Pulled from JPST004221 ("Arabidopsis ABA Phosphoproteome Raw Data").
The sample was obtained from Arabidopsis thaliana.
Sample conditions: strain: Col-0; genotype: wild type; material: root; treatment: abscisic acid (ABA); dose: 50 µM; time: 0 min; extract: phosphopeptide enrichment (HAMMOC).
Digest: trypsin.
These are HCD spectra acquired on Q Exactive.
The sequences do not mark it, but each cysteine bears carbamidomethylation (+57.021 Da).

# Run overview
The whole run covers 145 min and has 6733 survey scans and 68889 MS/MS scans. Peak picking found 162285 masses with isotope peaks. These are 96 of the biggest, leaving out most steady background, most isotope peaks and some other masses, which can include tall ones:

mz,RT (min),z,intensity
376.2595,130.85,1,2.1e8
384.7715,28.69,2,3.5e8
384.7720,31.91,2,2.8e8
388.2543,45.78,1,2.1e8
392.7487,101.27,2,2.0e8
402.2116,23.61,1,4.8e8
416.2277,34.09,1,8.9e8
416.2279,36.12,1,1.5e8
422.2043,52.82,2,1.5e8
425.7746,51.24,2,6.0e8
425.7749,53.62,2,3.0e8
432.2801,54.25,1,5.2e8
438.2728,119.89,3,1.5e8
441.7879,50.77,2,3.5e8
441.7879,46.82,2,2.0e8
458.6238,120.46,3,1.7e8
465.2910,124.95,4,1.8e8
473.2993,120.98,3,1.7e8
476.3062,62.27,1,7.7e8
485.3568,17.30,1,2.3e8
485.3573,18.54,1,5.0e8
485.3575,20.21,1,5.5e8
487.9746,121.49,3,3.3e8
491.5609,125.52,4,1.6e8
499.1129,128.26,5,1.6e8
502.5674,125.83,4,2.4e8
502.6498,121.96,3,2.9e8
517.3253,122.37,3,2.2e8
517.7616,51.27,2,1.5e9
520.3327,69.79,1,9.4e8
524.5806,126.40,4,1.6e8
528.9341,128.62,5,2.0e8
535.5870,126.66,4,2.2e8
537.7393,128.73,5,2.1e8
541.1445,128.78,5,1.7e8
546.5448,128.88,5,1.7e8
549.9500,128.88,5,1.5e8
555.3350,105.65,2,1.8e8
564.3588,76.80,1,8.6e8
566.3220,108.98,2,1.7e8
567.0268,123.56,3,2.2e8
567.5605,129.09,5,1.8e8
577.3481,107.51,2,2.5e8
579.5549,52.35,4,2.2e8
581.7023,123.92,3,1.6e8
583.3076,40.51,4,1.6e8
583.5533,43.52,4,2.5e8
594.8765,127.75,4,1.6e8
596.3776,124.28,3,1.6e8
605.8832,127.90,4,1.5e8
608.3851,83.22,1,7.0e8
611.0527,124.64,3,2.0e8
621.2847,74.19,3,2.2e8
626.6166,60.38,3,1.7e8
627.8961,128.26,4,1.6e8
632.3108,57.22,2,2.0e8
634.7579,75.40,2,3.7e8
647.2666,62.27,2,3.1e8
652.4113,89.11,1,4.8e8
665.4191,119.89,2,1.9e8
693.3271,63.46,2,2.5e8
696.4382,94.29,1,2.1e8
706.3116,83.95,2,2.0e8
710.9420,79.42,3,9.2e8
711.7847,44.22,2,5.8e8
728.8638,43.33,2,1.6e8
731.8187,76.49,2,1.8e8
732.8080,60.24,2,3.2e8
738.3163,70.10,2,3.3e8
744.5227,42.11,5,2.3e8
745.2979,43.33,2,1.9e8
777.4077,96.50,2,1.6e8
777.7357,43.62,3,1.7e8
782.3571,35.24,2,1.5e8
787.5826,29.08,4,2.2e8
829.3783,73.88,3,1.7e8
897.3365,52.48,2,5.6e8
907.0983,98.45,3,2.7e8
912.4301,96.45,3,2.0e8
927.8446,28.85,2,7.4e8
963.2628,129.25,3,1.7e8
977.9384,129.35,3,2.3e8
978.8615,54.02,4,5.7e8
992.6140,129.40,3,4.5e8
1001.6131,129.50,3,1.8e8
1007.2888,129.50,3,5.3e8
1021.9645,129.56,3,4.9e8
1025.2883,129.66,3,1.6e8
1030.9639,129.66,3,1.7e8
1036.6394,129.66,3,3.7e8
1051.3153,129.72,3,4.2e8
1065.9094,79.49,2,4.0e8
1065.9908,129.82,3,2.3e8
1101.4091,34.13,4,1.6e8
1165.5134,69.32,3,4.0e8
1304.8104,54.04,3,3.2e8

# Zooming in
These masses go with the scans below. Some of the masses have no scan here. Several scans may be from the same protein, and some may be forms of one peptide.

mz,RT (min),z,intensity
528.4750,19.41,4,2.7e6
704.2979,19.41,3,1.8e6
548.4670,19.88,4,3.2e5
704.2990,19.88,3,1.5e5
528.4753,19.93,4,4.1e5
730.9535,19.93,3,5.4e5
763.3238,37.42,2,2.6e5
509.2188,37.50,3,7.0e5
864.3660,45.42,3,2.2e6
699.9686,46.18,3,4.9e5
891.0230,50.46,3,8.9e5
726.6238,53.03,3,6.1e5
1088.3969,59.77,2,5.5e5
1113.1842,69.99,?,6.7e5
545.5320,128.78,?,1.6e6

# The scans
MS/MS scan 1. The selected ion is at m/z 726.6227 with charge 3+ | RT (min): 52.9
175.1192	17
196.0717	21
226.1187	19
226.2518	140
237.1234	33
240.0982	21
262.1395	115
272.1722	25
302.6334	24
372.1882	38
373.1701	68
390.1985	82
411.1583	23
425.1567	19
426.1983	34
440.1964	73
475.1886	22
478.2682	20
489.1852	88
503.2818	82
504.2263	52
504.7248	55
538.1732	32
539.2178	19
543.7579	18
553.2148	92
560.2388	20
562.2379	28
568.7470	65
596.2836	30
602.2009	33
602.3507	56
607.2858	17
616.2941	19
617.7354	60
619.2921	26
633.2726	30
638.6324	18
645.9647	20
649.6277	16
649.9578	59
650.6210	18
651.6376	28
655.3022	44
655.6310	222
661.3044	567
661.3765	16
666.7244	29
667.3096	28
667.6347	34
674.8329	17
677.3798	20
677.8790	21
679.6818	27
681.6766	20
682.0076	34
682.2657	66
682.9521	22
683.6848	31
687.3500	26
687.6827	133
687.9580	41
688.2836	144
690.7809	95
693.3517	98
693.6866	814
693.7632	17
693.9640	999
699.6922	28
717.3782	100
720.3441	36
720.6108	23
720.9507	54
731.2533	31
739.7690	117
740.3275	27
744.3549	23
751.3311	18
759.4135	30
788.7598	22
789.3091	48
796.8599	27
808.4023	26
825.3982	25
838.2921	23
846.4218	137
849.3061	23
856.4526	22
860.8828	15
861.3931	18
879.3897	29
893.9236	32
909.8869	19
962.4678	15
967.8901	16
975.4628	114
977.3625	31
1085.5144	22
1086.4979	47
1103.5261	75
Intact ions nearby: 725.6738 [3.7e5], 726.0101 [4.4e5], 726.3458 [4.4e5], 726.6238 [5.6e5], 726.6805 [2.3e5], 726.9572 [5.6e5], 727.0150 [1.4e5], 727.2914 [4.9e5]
Potential peptides:
- S(ph)GS(ph)HRDFQQEEDVIQDK, probability 99%
From: FIP1[V]-like protein (FIPS5, F4KDH9)
Fragment annotation: precursor-H3PO4^3 (693.9640), y7 (846.4218), b12-H3PO4^2 (739.7690), y2 (262.1395), y8 (975.4628), y6 (717.3782), b9-H3PO4^2 (553.2148), b8-H3PO4^2 (489.1852), y3 (390.1985), y4 (503.2818), y9 (1103.5261), y3-NH3 (373.1701), b10-H3PO4^2 (617.7354), y5 (602.3507), precursor-NH3^3 (720.9507), b13-H3PO4^2 (789.3091), y9-NH3 (1086.4979), y3-H2O (372.1882), b9^2 (602.2009), b8^2 (538.1732), y14^2 (893.9236), b8-H3PO4 (977.3625), y14^3 (596.2836), b10^2 (666.7244), y13^2 (825.3982), b7-H3PO4 (849.3061), b13^2 (838.2921), b12^2 (788.7598), y9-H2O (1085.5144), y10^2 (616.2941), b7-H3PO4^2 (425.1567), y10-H2O^2 (607.2858)

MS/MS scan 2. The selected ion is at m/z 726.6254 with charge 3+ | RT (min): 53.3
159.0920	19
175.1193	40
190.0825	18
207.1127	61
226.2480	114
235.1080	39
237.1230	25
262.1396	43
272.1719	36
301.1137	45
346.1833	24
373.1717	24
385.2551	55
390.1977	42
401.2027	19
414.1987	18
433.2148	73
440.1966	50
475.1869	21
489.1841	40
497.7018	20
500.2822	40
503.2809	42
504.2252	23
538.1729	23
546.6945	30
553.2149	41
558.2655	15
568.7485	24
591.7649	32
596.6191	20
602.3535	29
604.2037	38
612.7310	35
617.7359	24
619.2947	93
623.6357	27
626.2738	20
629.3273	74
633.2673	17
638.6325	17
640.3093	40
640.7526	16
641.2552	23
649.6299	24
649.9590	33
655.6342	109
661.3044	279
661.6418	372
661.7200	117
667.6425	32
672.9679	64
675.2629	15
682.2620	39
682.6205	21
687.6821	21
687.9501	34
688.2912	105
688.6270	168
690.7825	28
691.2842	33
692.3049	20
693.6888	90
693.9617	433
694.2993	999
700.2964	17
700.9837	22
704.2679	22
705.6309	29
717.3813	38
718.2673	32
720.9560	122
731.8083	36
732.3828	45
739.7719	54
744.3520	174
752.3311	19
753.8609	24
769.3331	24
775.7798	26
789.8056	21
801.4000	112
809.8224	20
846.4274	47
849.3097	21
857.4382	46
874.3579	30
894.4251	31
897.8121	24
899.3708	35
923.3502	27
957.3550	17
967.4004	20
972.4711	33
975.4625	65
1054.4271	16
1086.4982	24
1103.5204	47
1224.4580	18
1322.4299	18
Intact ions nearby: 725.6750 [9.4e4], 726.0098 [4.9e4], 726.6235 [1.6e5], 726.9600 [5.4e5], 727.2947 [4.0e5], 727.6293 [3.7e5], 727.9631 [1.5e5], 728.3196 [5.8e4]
Same precursor as scan 1 and at about the same time. Shared peaks include that scan's y2, y3, y4, y5, y6, y7, y8 and y9.
Potential peptides:
- S(ph)GS(ph)HRDFQQEEDVIQDK, probability 99%
From: FIP1[V]-like protein (FIPS5, F4KDH9)
Fragment annotation: precursor-H3PO4^3 iso1 (694.2993), precursor-H3PO4^3 (693.9617), y8 (975.4625), b12-H3PO4^2 (739.7719), y9 (1103.5204), y7 (846.4274), y2 (262.1396), y4 (503.2809), y3 (390.1977), b9-H3PO4^2 (553.2149), b8-H3PO4^2 (489.1841), b11-H3PO4^2 (682.2620), y6 (717.3813), y5 (602.3535), b10-H3PO4^2 (617.7359), y3-NH3 (373.1717), y9-NH3 (1086.4982), b8^2 (538.1729), b7-H3PO4 (849.3097)

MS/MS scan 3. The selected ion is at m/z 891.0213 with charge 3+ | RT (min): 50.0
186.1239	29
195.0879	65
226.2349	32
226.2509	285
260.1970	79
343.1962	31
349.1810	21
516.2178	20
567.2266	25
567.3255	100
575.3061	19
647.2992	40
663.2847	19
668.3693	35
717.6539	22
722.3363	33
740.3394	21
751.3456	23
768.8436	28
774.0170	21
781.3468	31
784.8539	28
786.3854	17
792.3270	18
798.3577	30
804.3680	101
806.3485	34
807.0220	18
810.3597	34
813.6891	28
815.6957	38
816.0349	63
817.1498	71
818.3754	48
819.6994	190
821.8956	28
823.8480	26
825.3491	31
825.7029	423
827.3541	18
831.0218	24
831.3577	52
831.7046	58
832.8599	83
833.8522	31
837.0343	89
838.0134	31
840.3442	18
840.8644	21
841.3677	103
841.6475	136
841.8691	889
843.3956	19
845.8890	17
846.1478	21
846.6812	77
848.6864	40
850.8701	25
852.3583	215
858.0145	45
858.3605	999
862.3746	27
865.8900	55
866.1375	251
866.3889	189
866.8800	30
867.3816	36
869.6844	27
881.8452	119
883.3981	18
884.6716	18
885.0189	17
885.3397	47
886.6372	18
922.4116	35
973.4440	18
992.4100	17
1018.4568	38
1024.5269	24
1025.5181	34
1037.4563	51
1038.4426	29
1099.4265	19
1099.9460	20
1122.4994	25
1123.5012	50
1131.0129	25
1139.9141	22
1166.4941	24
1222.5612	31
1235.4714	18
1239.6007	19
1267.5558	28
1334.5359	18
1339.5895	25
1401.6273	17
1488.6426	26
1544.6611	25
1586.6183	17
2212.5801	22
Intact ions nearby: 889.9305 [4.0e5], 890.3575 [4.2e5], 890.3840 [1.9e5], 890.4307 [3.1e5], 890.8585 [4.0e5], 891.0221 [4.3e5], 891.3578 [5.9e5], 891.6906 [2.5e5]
Potential peptides:
- S(ph)S(ph)SVDREDVGGEAGKDAEM(ox)GEELK, probability 50%
- S(ph)SS(ph)VDREDVGGEAGKDAEM(ox)GEELK, probability 35%
- SS(ph)S(ph)VDREDVGGEAGKDAEM(ox)GEELK, probability 5%
From: FIP1[V]-like protein (FIPS5, F4KDH9)
Fragment annotation (first sequence): precursor-H3PO4^3 (858.3605), y2 (260.1970), y9 (1037.4563), y16^2 (818.3754), precursor-NH3^3 (885.3397), y12^2 (647.2992), y19^2 (1018.4568), y17-NH3^2 (867.3816), y8 (922.4116), y6 (722.3363), y11 (1222.5612), y17-H2O^2 (866.8800), y15^2 (768.8436), precursor-CH4SO^3 (869.6844), y14^2 (740.3394), y5 (575.3061), y9-CH4SO (973.4440), precursor-H2O^3 (885.0189)

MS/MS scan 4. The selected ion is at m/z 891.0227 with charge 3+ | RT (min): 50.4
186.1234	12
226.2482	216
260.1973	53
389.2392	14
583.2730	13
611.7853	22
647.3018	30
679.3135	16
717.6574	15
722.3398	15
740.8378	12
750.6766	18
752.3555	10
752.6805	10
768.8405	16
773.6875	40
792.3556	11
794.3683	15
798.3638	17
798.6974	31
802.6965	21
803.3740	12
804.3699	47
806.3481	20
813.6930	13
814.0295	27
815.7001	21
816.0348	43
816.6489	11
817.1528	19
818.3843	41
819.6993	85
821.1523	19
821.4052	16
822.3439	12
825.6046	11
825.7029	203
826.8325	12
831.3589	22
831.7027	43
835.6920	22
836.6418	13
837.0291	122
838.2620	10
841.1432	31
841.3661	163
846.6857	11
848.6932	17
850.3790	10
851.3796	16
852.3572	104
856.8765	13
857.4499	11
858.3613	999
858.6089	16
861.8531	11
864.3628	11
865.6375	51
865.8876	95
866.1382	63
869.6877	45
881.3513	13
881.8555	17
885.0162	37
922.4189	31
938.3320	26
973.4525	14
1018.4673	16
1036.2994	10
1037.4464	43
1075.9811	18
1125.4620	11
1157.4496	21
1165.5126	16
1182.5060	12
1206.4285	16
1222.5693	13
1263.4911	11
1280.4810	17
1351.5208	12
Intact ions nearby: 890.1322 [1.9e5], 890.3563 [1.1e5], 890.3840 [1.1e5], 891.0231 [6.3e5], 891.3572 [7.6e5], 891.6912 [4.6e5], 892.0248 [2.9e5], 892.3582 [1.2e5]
Potential peptides:
- S(ph)S(ph)SVDREDVGGEAGKDAEM(ox)GEELK, probability 45%
- S(ph)SS(ph)VDREDVGGEAGKDAEM(ox)GEELK, probability 30%
- SS(ph)S(ph)VDREDVGGEAGKDAEM(ox)GEELK, probability 20%
From: FIP1[V]-like protein (FIPS5, F4KDH9)
Fragment annotation (first sequence): precursor-H3PO4^3 (858.3613), y2 (260.1973), precursor-CH4SO^3 (869.6877), y9 (1037.4464), y16^2 (818.3843), precursor-H2O^3 (885.0162), y8 (922.4189), y12^2 (647.3018), b8-H3PO4 (938.3320), y11^2 (611.7853), b22-H3PO4^2 (1157.4496), y20^2 (1075.9811), y21^3 (750.6766), b12-H3PO4 (1280.4810), y7 (851.3796), y19^2 (1018.4673), y15^2 (768.8405), b22^2 (1206.4285), y6 (722.3398), y3 (389.2392), y9-CH4SO (973.4525), y10^2 (583.2730), y11 (1222.5693), internal GK (186.1234), b13-H3PO4 (1351.5208), b17-H3PO4^2 (861.8531), b8 (1036.2994)

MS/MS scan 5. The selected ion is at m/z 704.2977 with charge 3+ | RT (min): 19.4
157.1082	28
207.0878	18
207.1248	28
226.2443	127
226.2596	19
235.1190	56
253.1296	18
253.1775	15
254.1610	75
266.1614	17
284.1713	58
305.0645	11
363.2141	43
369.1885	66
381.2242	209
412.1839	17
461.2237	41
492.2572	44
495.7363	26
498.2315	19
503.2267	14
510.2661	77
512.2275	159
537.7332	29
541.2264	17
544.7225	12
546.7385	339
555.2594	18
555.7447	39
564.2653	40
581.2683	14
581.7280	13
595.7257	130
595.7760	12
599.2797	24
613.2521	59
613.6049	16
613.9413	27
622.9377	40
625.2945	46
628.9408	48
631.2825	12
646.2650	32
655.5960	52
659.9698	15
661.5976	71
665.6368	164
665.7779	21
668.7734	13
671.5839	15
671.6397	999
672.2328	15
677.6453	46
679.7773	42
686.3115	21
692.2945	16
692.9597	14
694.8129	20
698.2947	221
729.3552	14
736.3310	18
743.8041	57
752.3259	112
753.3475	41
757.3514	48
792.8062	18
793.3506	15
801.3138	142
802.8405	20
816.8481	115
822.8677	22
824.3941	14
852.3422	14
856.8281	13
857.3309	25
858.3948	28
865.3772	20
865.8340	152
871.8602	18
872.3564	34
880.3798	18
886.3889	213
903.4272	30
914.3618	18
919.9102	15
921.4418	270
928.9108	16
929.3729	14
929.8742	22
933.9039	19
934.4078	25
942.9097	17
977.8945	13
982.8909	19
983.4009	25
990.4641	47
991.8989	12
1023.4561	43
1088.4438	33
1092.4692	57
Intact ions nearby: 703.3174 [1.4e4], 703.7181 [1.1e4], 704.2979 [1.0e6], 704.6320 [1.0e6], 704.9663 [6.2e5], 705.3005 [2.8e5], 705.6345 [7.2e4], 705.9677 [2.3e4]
Potential peptides:
- RPDTESAEHS(ph)PAQDEPHK, probability 99%
From: FIP1[V]-like protein (FIPS5, F4KDH9)
Fragment annotation: precursor-H3PO4^3 (671.6397), b10-H3PO4^2 (546.7385), y8 (921.4418), precursor-H2O^3 (698.2947), b8 (886.3889), y3 (381.2242), b9^2 (512.2275), b15^2 (865.8340), b14^2 (801.3138), b10^2 (595.7257), b15-H3PO4^2 (816.8481), b14-H3PO4^2 (752.3259), y4 (510.2661), b2 (254.1610), b3 (369.1885), y10^2 (613.2521), y2 (284.1713), b10-H3PO4 (1092.4692), b13^2 (743.8041), internal PH (235.1190), b7 (757.3514), y9-H3PO4 (990.4641), y5 (625.2945), y4-H2O (492.2572), y3-H2O (363.2141), b9 (1023.4561), b12^2 (679.7773), y8^2 (461.2237), y6 (753.3475), y10-H3PO4^2 (564.2653), y15^2 iso1 (872.3564), y9 (1088.4438), y8-H2O (903.4272), a8 (858.3948), internal PH-CO (207.1248), y9-H3PO4^2 (495.7363), b17^2 iso1 (983.4009), b15-NH3^2 (857.3309), b17-H3PO4^2 iso1 (934.4078), b5 (599.2797), y16^2 iso1 (929.8742), y15-H3PO4^2 (822.8677), b6 (686.3115), b16-H3PO4^2 (865.3772), b13-H3PO4^2 (694.8129), b17^2 (982.8909), b17-H3PO4^2 (933.9039), y6-NH3 (736.3310), y15^2 (871.8602), y16-H3PO4^2 (880.3798), b14-NH3^2 (792.8062), b16^2 (914.3618), internal PAQD (412.1839), internal PAQDE (541.2264), y2-H2O (266.1614), y17-H3PO4^2 (928.9108), y7 (824.3941), b5-H2O (581.2683), a7 (729.3552), y16^2 (929.3729), b9-H2O^2 (503.2267), b15-H2O^2 (856.8281), y17^2 (977.8945), y11-H2O^2 (668.7734), y9^2 (544.7225), internal HS(ph) (305.0645)

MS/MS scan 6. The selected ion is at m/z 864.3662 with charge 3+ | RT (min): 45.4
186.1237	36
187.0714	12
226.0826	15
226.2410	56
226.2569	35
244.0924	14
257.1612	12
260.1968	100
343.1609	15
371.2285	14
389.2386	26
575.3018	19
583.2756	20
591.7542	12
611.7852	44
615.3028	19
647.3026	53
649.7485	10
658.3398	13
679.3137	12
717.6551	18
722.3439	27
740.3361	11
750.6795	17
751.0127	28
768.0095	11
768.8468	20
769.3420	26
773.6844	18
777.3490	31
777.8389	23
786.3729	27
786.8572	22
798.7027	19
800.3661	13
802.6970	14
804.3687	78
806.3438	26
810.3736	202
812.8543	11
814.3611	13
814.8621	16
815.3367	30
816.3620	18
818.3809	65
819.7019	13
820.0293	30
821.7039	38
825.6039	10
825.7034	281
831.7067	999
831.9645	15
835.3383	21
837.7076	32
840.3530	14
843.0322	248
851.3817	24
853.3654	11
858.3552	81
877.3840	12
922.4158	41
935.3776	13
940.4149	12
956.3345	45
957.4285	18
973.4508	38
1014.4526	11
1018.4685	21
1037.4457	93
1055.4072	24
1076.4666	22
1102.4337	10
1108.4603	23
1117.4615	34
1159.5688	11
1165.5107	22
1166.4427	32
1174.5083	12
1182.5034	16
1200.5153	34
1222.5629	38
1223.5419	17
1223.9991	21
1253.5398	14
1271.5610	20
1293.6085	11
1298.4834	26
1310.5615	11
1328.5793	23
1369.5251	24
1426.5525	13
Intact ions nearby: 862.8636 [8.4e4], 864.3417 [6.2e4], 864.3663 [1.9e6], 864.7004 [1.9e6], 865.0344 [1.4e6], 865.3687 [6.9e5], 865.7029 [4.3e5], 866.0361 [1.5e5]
Potential peptides:
- SS(ph)SVDREDVGGEAGKDAEM(ox)GEELK, probability 40%
- SSS(ph)VDREDVGGEAGKDAEM(ox)GEELK, probability 30%
- S(ph)SSVDREDVGGEAGKDAEM(ox)GEELK, probability 25%
From: FIP1[V]-like protein (FIPS5, F4KDH9)
Fragment annotation (first sequence): precursor-H3PO4^3 (831.7067), precursor-CH4SO^3 (843.0322), y2 (260.1968), y9 (1037.4457), precursor-H2O^3 (858.3552), y16^2 (818.3809), y12^2 (647.3026), b8 (956.3345), y11^2 (611.7852), y8 (922.4158), y9-CH4SO (973.4508), y11 (1222.5629), internal GK (186.1237), b22-H3PO4^2 (1117.4615), b12-H3PO4 (1200.5153), b22^2 (1166.4427), y21^3 iso1 (751.0127), y6 (722.3439), y3 (389.2386), y15^2 iso1 (769.3420), b12 (1298.4834), b9 (1055.4072), b13 (1369.5251), y7 (851.3817), b14-H3PO4 (1328.5793), b16^2 (835.3383), y19^2 (1018.4685), y10^2 (583.2756), y15^2 (768.8468), b13-H3PO4 (1271.5610), y12-CH4SO^2 (615.3028), y5 (575.3018), b9-H3PO4 (957.4285), y21^3 (750.6795), b4-H3PO4 (343.1609), b3-H3PO4 (244.0924), y3-H2O (371.2285), b18^2 (935.3776), b14 (1426.5525), y6-CH4SO (658.3398), internal AGK (257.1612), internal GE (187.0714), y18^2 (940.4149), y14^2 (740.3361), y12 (1293.6085), b10-H3PO4 (1014.4526), b12^2 (649.7485)

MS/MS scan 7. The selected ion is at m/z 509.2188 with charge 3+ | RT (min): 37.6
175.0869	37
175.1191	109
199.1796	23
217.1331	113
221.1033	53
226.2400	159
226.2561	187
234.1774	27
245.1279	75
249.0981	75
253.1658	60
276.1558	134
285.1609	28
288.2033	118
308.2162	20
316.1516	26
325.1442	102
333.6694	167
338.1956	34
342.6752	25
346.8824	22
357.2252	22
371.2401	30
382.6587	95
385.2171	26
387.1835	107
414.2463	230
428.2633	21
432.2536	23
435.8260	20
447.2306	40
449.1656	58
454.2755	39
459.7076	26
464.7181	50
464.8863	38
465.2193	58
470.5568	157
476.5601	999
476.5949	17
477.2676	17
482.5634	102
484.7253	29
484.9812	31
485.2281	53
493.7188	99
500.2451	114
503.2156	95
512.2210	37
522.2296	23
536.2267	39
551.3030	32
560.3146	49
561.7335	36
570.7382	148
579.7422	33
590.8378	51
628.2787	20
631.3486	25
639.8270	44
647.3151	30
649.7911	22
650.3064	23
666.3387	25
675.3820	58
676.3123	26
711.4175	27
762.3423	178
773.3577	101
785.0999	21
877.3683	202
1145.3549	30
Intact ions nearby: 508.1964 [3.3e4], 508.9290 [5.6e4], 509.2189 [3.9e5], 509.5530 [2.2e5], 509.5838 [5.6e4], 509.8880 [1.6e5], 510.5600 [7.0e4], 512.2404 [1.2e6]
Potential peptides:
- IRDDFDDHGS(ph)LR, probability 99%
From: FIP1[V]-like protein (FIPS5, F4KDH9)
Fragment annotation: precursor-H3PO4^3 (476.5601), y4-H3PO4 (414.2463), b7 (877.3683), b6 (762.3423), y6-H3PO4^2 (333.6694), b10-H3PO4^2 (570.7382), y5-H3PO4^2 (276.1558), y2 (288.2033), b4 (500.2451), y1 (175.1191), y5^2 (325.1442), y6^2 (382.6587), precursor-H2O^3 (503.2156), b2-NH3 (253.1658), y8-H3PO4^2 iso1 (465.2193), y8-H3PO4^2 (464.7181), b9^2 (536.2267), y4 (512.2210), y10-H3PO4^2 (579.7422), y5-H3PO4 (551.3030), b5 (647.3151), b3 (385.2171), y9-H3PO4^2 (522.2296), a3 (357.2252)

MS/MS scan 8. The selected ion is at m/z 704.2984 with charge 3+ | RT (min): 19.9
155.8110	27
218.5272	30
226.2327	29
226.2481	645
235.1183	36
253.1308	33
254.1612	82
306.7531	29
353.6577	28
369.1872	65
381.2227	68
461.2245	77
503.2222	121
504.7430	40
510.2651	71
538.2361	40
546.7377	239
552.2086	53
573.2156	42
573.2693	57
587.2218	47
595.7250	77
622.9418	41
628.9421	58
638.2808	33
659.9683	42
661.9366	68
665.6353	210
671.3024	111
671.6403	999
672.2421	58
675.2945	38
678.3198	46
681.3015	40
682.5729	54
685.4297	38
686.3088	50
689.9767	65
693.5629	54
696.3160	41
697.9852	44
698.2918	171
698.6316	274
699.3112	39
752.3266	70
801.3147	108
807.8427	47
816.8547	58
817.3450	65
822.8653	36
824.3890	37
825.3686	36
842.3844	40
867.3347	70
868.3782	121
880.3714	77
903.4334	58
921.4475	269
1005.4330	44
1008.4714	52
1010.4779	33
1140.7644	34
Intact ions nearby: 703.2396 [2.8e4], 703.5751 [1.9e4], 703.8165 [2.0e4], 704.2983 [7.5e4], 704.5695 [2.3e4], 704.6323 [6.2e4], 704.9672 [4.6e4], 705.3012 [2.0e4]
The same precursor as scan 5. A modification may sit on another residue here, which would move the fragments between the two sites. Shared peaks include scan 5's b3, b10^2, b14^2, y3, y4, y7, y8 and y8^2.
Potential peptides:
- RPDTES(ph)AEHSPAQDEPHK, probability 50%
- RPDT(ph)ESAEHSPAQDEPHK, probability 40%
From: FIP1[V]-like protein (FIPS5, F4KDH9)
Fragment annotation (first sequence): precursor-H3PO4^3 (671.6403), precursor-H2O^3 iso1 (698.6316), y8 (921.4475), b10-H3PO4^2 (546.7377), precursor-H2O^3 (698.2918), b8-H3PO4 (868.3782), b9-H3PO4^2 (503.2222), b14^2 (801.3147), b2 (254.1612), y16-H3PO4^2 (880.3714), y8^2 (461.2245), b10^2 (595.7250), y4 (510.2651), b14-H3PO4^2 (752.3266), y3 (381.2227), b3 (369.1872), y8-H2O (903.4334), b15-H3PO4^2 (816.8547), y10^2 (573.2693), b9^2 (552.2086), y9 (1008.4714), b9-H3PO4 (1005.4330), y9^2 (504.7430), y7 (824.3890), y15-H3PO4^2 (822.8653), internal PH (235.1183), internal PAQDEP (638.2808)

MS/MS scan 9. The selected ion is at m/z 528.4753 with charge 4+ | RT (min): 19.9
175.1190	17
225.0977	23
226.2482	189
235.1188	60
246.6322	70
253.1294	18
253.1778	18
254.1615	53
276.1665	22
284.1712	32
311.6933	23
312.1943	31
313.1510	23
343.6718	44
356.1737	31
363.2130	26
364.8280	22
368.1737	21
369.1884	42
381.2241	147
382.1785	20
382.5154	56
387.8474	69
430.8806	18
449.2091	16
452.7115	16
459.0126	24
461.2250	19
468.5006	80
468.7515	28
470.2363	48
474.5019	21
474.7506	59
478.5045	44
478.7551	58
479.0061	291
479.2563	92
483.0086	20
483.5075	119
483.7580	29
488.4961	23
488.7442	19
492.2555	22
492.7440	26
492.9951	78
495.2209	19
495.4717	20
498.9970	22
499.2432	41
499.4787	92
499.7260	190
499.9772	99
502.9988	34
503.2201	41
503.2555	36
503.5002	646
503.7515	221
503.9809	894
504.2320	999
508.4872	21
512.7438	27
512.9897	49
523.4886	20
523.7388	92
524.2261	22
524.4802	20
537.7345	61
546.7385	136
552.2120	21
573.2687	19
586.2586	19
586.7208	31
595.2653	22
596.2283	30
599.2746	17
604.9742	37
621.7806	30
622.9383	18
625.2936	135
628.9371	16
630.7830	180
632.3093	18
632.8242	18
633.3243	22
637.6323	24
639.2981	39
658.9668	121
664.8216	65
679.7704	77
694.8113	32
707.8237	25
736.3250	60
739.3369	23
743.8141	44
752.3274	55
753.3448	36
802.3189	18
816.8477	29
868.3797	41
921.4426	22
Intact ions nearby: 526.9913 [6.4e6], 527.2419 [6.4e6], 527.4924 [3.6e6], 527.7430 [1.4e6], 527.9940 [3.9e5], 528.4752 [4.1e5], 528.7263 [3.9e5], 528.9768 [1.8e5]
Same neutral mass as scan 5, in a different charge state. A modification may sit on another residue here, which would move the fragments between the two sites. The peaks in common include that scan's b5, b12^2, y2, y3, y5, y6, y8 and y8^2.
Potential peptides:
- RPDTES(ph)AEHSPAQDEPHK, probability 98%
From: FIP1[V]-like protein (FIPS5, F4KDH9)
Fragment annotation: precursor-H3PO4^4 iso1 (504.2320), precursor-H3PO4^4 (503.9809), b12-H3PO4^2 (630.7830), y3 (381.2241), b10-H3PO4^2 (546.7385), y5 (625.2936), b12^2 (679.7704), y4-H2O^2 (246.6322), y6-NH3 (736.3250), y10^3 (382.5154), b14-H3PO4^2 (752.3274), b2 (254.1615), b4 (470.2363), b3 (369.1884), b8-H3PO4 (868.3797), b9-H3PO4^2 (503.2201), y6 (753.3448), b13-H3PO4^2 (694.8113), y2 (284.1712), b10-H2O^2 (586.7208), b15-H3PO4^2 (816.8477), y3-H2O (363.2130), y13-H3PO4^2 (707.8237), y5^2 (313.1510), b7-H3PO4 (739.3369), y4-H2O (492.2555), b11-H3PO4^2 (595.2653), y8 (921.4426), b9^2 (552.2120), y6-H2O^2 (368.1737), y10^2 (573.2687), y8^2 (461.2250), b5 (599.2746), y8-NH3^2 (452.7115), y12^3 (449.2091)

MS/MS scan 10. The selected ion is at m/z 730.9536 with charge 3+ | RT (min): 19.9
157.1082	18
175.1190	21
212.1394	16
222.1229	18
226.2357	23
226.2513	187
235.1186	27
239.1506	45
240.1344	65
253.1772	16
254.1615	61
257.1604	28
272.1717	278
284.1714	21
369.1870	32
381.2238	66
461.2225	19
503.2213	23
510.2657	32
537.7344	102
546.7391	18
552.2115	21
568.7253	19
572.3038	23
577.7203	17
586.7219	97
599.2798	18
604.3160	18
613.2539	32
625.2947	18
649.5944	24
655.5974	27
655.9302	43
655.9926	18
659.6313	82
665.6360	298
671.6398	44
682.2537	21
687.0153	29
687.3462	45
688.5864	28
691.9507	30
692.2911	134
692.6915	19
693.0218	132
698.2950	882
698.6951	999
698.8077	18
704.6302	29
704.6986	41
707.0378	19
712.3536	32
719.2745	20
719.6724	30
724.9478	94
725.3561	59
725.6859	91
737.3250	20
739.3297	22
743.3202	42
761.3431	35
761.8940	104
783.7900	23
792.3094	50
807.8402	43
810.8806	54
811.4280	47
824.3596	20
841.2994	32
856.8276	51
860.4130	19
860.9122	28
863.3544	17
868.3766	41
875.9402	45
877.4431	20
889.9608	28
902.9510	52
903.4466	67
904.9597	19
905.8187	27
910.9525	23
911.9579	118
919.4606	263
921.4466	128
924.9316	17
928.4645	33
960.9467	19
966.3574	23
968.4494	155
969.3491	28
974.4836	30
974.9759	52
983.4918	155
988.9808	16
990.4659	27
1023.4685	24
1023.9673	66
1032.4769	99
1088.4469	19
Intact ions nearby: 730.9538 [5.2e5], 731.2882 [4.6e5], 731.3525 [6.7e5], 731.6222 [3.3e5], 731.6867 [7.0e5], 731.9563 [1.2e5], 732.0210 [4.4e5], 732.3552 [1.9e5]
Relative to scan 9, this peptide measures about 79.97 Da heavier. Recurring here: that scan's b3, b5, b9^2, y2, y3, y5, y8 and y8^2. Moved by the same mass, divided by the ion's charge: scan 9's y10^2 to 613.2539.
Potential peptides:
- RPDTES(ph)AEHS(ph)PAQDEPHK, probability 95%
- RPDT(ph)ESAEHS(ph)PAQDEPHK, probability 5%
From: FIP1[V]-like protein (FIPS5, F4KDH9)
Fragment annotation (first sequence): precursor-H3PO4^3 (698.2950), y8 (921.4466), b10-H3PO4^2 (586.7219), precursor-H2O^3 (724.9478), y3 (381.2238), b2 (254.1615), b15-H3PO4^2 (856.8276), b14-H3PO4^2 (792.3094), b8-H3PO4 (868.3766), y4 (510.2657), b3 (369.1870), y10^2 (613.2539), b14^2 (841.2994), y16^2 (969.3491), b15^2 (905.8187), y9-H3PO4 (990.4659), b9-H3PO4^2 (503.2213), b13^2 (783.7900), b8 (966.3574), b7-H3PO4 (739.3297), y2 (284.1714), b9^2 (552.2115), y9 (1088.4469), y8^2 (461.2225), y5 (625.2947), b5 (599.2798)

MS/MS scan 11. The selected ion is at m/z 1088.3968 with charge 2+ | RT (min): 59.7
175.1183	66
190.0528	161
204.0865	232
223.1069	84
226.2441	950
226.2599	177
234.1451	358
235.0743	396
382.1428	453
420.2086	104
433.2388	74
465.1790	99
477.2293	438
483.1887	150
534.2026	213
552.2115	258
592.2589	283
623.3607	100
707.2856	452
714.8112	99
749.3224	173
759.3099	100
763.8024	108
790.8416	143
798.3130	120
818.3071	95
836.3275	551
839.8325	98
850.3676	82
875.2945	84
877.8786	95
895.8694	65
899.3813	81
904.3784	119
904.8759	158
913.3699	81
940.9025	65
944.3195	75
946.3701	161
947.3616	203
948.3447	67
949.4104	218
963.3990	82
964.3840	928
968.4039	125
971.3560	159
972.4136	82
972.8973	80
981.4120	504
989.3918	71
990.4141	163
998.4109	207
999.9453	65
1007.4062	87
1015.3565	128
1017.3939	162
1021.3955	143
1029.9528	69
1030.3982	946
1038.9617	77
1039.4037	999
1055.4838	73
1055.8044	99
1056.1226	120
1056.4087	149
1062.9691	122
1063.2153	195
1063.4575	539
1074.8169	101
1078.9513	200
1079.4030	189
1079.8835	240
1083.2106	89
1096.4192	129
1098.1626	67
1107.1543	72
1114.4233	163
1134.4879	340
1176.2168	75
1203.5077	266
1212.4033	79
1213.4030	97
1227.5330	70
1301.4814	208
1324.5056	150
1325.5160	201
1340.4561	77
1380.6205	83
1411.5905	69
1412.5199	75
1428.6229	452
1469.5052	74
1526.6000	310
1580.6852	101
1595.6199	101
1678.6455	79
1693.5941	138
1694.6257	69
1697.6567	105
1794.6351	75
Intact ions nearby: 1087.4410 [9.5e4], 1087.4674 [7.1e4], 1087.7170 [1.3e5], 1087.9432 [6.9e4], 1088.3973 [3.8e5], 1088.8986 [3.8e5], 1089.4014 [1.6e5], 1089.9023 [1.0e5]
Potential peptides:
- M(ox)SFTS(ph)PQS(ph)AVQEDDGGESK, probability 99%
From: FIP1[V]-like protein (FIPS5, F4KDH9)
Fragment annotation: precursor-H3PO4^2 (1039.4037), y9 (964.3840), y8 (836.3275), y10 (1063.4575), b3 (382.1428), y14-H3PO4 (1428.6229), y7 (707.2856), y5 (477.2293), b2 (235.0743), y2 (234.1451), y11 (1134.4879), y14 (1526.6000), y6 (592.2589), y12-H3PO4 (1203.5077), b5-H3PO4 (552.2115), precursor-NH3^2 (1079.8835), y12 (1301.4814), y9-NH3 (947.3616), b10-H3PO4 (1114.4233), y9-H2O (946.3701), y17^2 (971.3560), b4 (483.1887), y15 (1693.5941), b9-H3PO4 (1015.3565), y15-H3PO4^2 (798.3130), y14^2 (763.8024), y4 (420.2086), y15-H3PO4 (1595.6199), y14-H3PO4^2 (714.8112), b4-H2O (465.1790), b10 iso1 (1213.4030), y8-H2O (818.3071), b7 (875.2945), b10 (1212.4033), b11 (1340.4561), b8-H3PO4 (944.3195), y16 (1794.6351), y13-NH3 (1412.5199), b12 (1469.5052)

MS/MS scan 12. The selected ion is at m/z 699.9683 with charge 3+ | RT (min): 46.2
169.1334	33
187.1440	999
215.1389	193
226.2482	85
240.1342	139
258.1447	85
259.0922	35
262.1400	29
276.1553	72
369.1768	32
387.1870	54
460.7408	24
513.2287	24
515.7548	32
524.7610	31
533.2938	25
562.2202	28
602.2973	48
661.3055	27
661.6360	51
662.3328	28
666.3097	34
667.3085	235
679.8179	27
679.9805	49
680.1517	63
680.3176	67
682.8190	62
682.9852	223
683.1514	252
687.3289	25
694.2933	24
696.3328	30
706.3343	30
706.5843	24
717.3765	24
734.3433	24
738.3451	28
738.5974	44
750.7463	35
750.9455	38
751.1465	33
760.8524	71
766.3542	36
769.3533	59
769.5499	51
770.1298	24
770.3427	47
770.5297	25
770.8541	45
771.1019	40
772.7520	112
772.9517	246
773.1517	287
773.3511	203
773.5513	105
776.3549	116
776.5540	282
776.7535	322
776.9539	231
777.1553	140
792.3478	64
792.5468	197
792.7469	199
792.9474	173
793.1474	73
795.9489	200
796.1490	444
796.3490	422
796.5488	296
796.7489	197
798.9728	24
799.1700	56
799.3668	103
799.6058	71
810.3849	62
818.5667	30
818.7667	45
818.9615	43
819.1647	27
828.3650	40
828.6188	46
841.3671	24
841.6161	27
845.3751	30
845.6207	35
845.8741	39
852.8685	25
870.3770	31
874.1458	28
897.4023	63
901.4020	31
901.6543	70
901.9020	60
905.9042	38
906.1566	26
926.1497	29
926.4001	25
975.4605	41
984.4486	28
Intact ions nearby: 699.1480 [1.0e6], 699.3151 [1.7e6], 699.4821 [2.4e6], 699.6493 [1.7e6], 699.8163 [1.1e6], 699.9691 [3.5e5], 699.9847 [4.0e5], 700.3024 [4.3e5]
Against scan 1, this peptide measures about 79.96 Da lighter. Recurring here: that scan's y2, y6 and y8. Moved by the same mass, divided by the ion's charge: that scan's b9^2 to 562.2202.
Potential peptides:
- S(ph)GSHRDFQQEEDVIQDK, probability 80%
- SGS(ph)HRDFQQEEDVIQDK, probability 5%
From: FIP1[V]-like protein (FIPS5, F4KDH9)
Fragment annotation (first sequence): precursor-H3PO4^3 (667.3085), b8-H3PO4 (897.4023), y8 (975.4605), y2 (262.1400), b9^2 (562.2202), y12-H2O^2 (738.3451), b9-H3PO4^2 (513.2287), precursor-NH3^3 (694.2933), y6 (717.3765)

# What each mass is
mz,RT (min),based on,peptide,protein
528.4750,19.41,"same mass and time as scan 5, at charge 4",RPDTESAEHS(ph)PAQDEPHK,FIPS5
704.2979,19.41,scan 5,RPDTESAEHS(ph)PAQDEPHK,FIPS5
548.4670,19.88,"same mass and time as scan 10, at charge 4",RPDTES(ph)AEHS(ph)PAQDEPHK (site uncertain),FIPS5
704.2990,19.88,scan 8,RPDTES(ph)AEHSPAQDEPHK (site uncertain),FIPS5
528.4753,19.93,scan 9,RPDTES(ph)AEHSPAQDEPHK,FIPS5
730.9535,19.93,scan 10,RPDTES(ph)AEHS(ph)PAQDEPHK (site uncertain),FIPS5
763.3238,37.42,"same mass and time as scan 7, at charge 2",IRDDFDDHGS(ph)LR,FIPS5
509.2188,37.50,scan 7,IRDDFDDHGS(ph)LR,FIPS5
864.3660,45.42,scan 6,SS(ph)SVDREDVGGEAGKDAEM(ox)GEELK (site uncertain),FIPS5
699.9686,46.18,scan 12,S(ph)GSHRDFQQEEDVIQDK (site uncertain),FIPS5
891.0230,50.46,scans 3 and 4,S(ph)S(ph)SVDREDVGGEAGKDAEM(ox)GEELK (site uncertain),FIPS5
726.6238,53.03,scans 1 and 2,S(ph)GS(ph)HRDFQQEEDVIQDK,FIPS5
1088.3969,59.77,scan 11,M(ox)SFTS(ph)PQS(ph)AVQEDDGGESK,FIPS5
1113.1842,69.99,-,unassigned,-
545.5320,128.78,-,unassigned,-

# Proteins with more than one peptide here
- Scans 1, 2, 3, 4, 5, 6, 7, 8, 9, 10, 11 and 12: 5 peptides of FIP1[V]-like protein (FIPS5, F4KDH9). These scans cover residues 519-536, 569-611, 623-639 and 833-844 of its 1196 residues.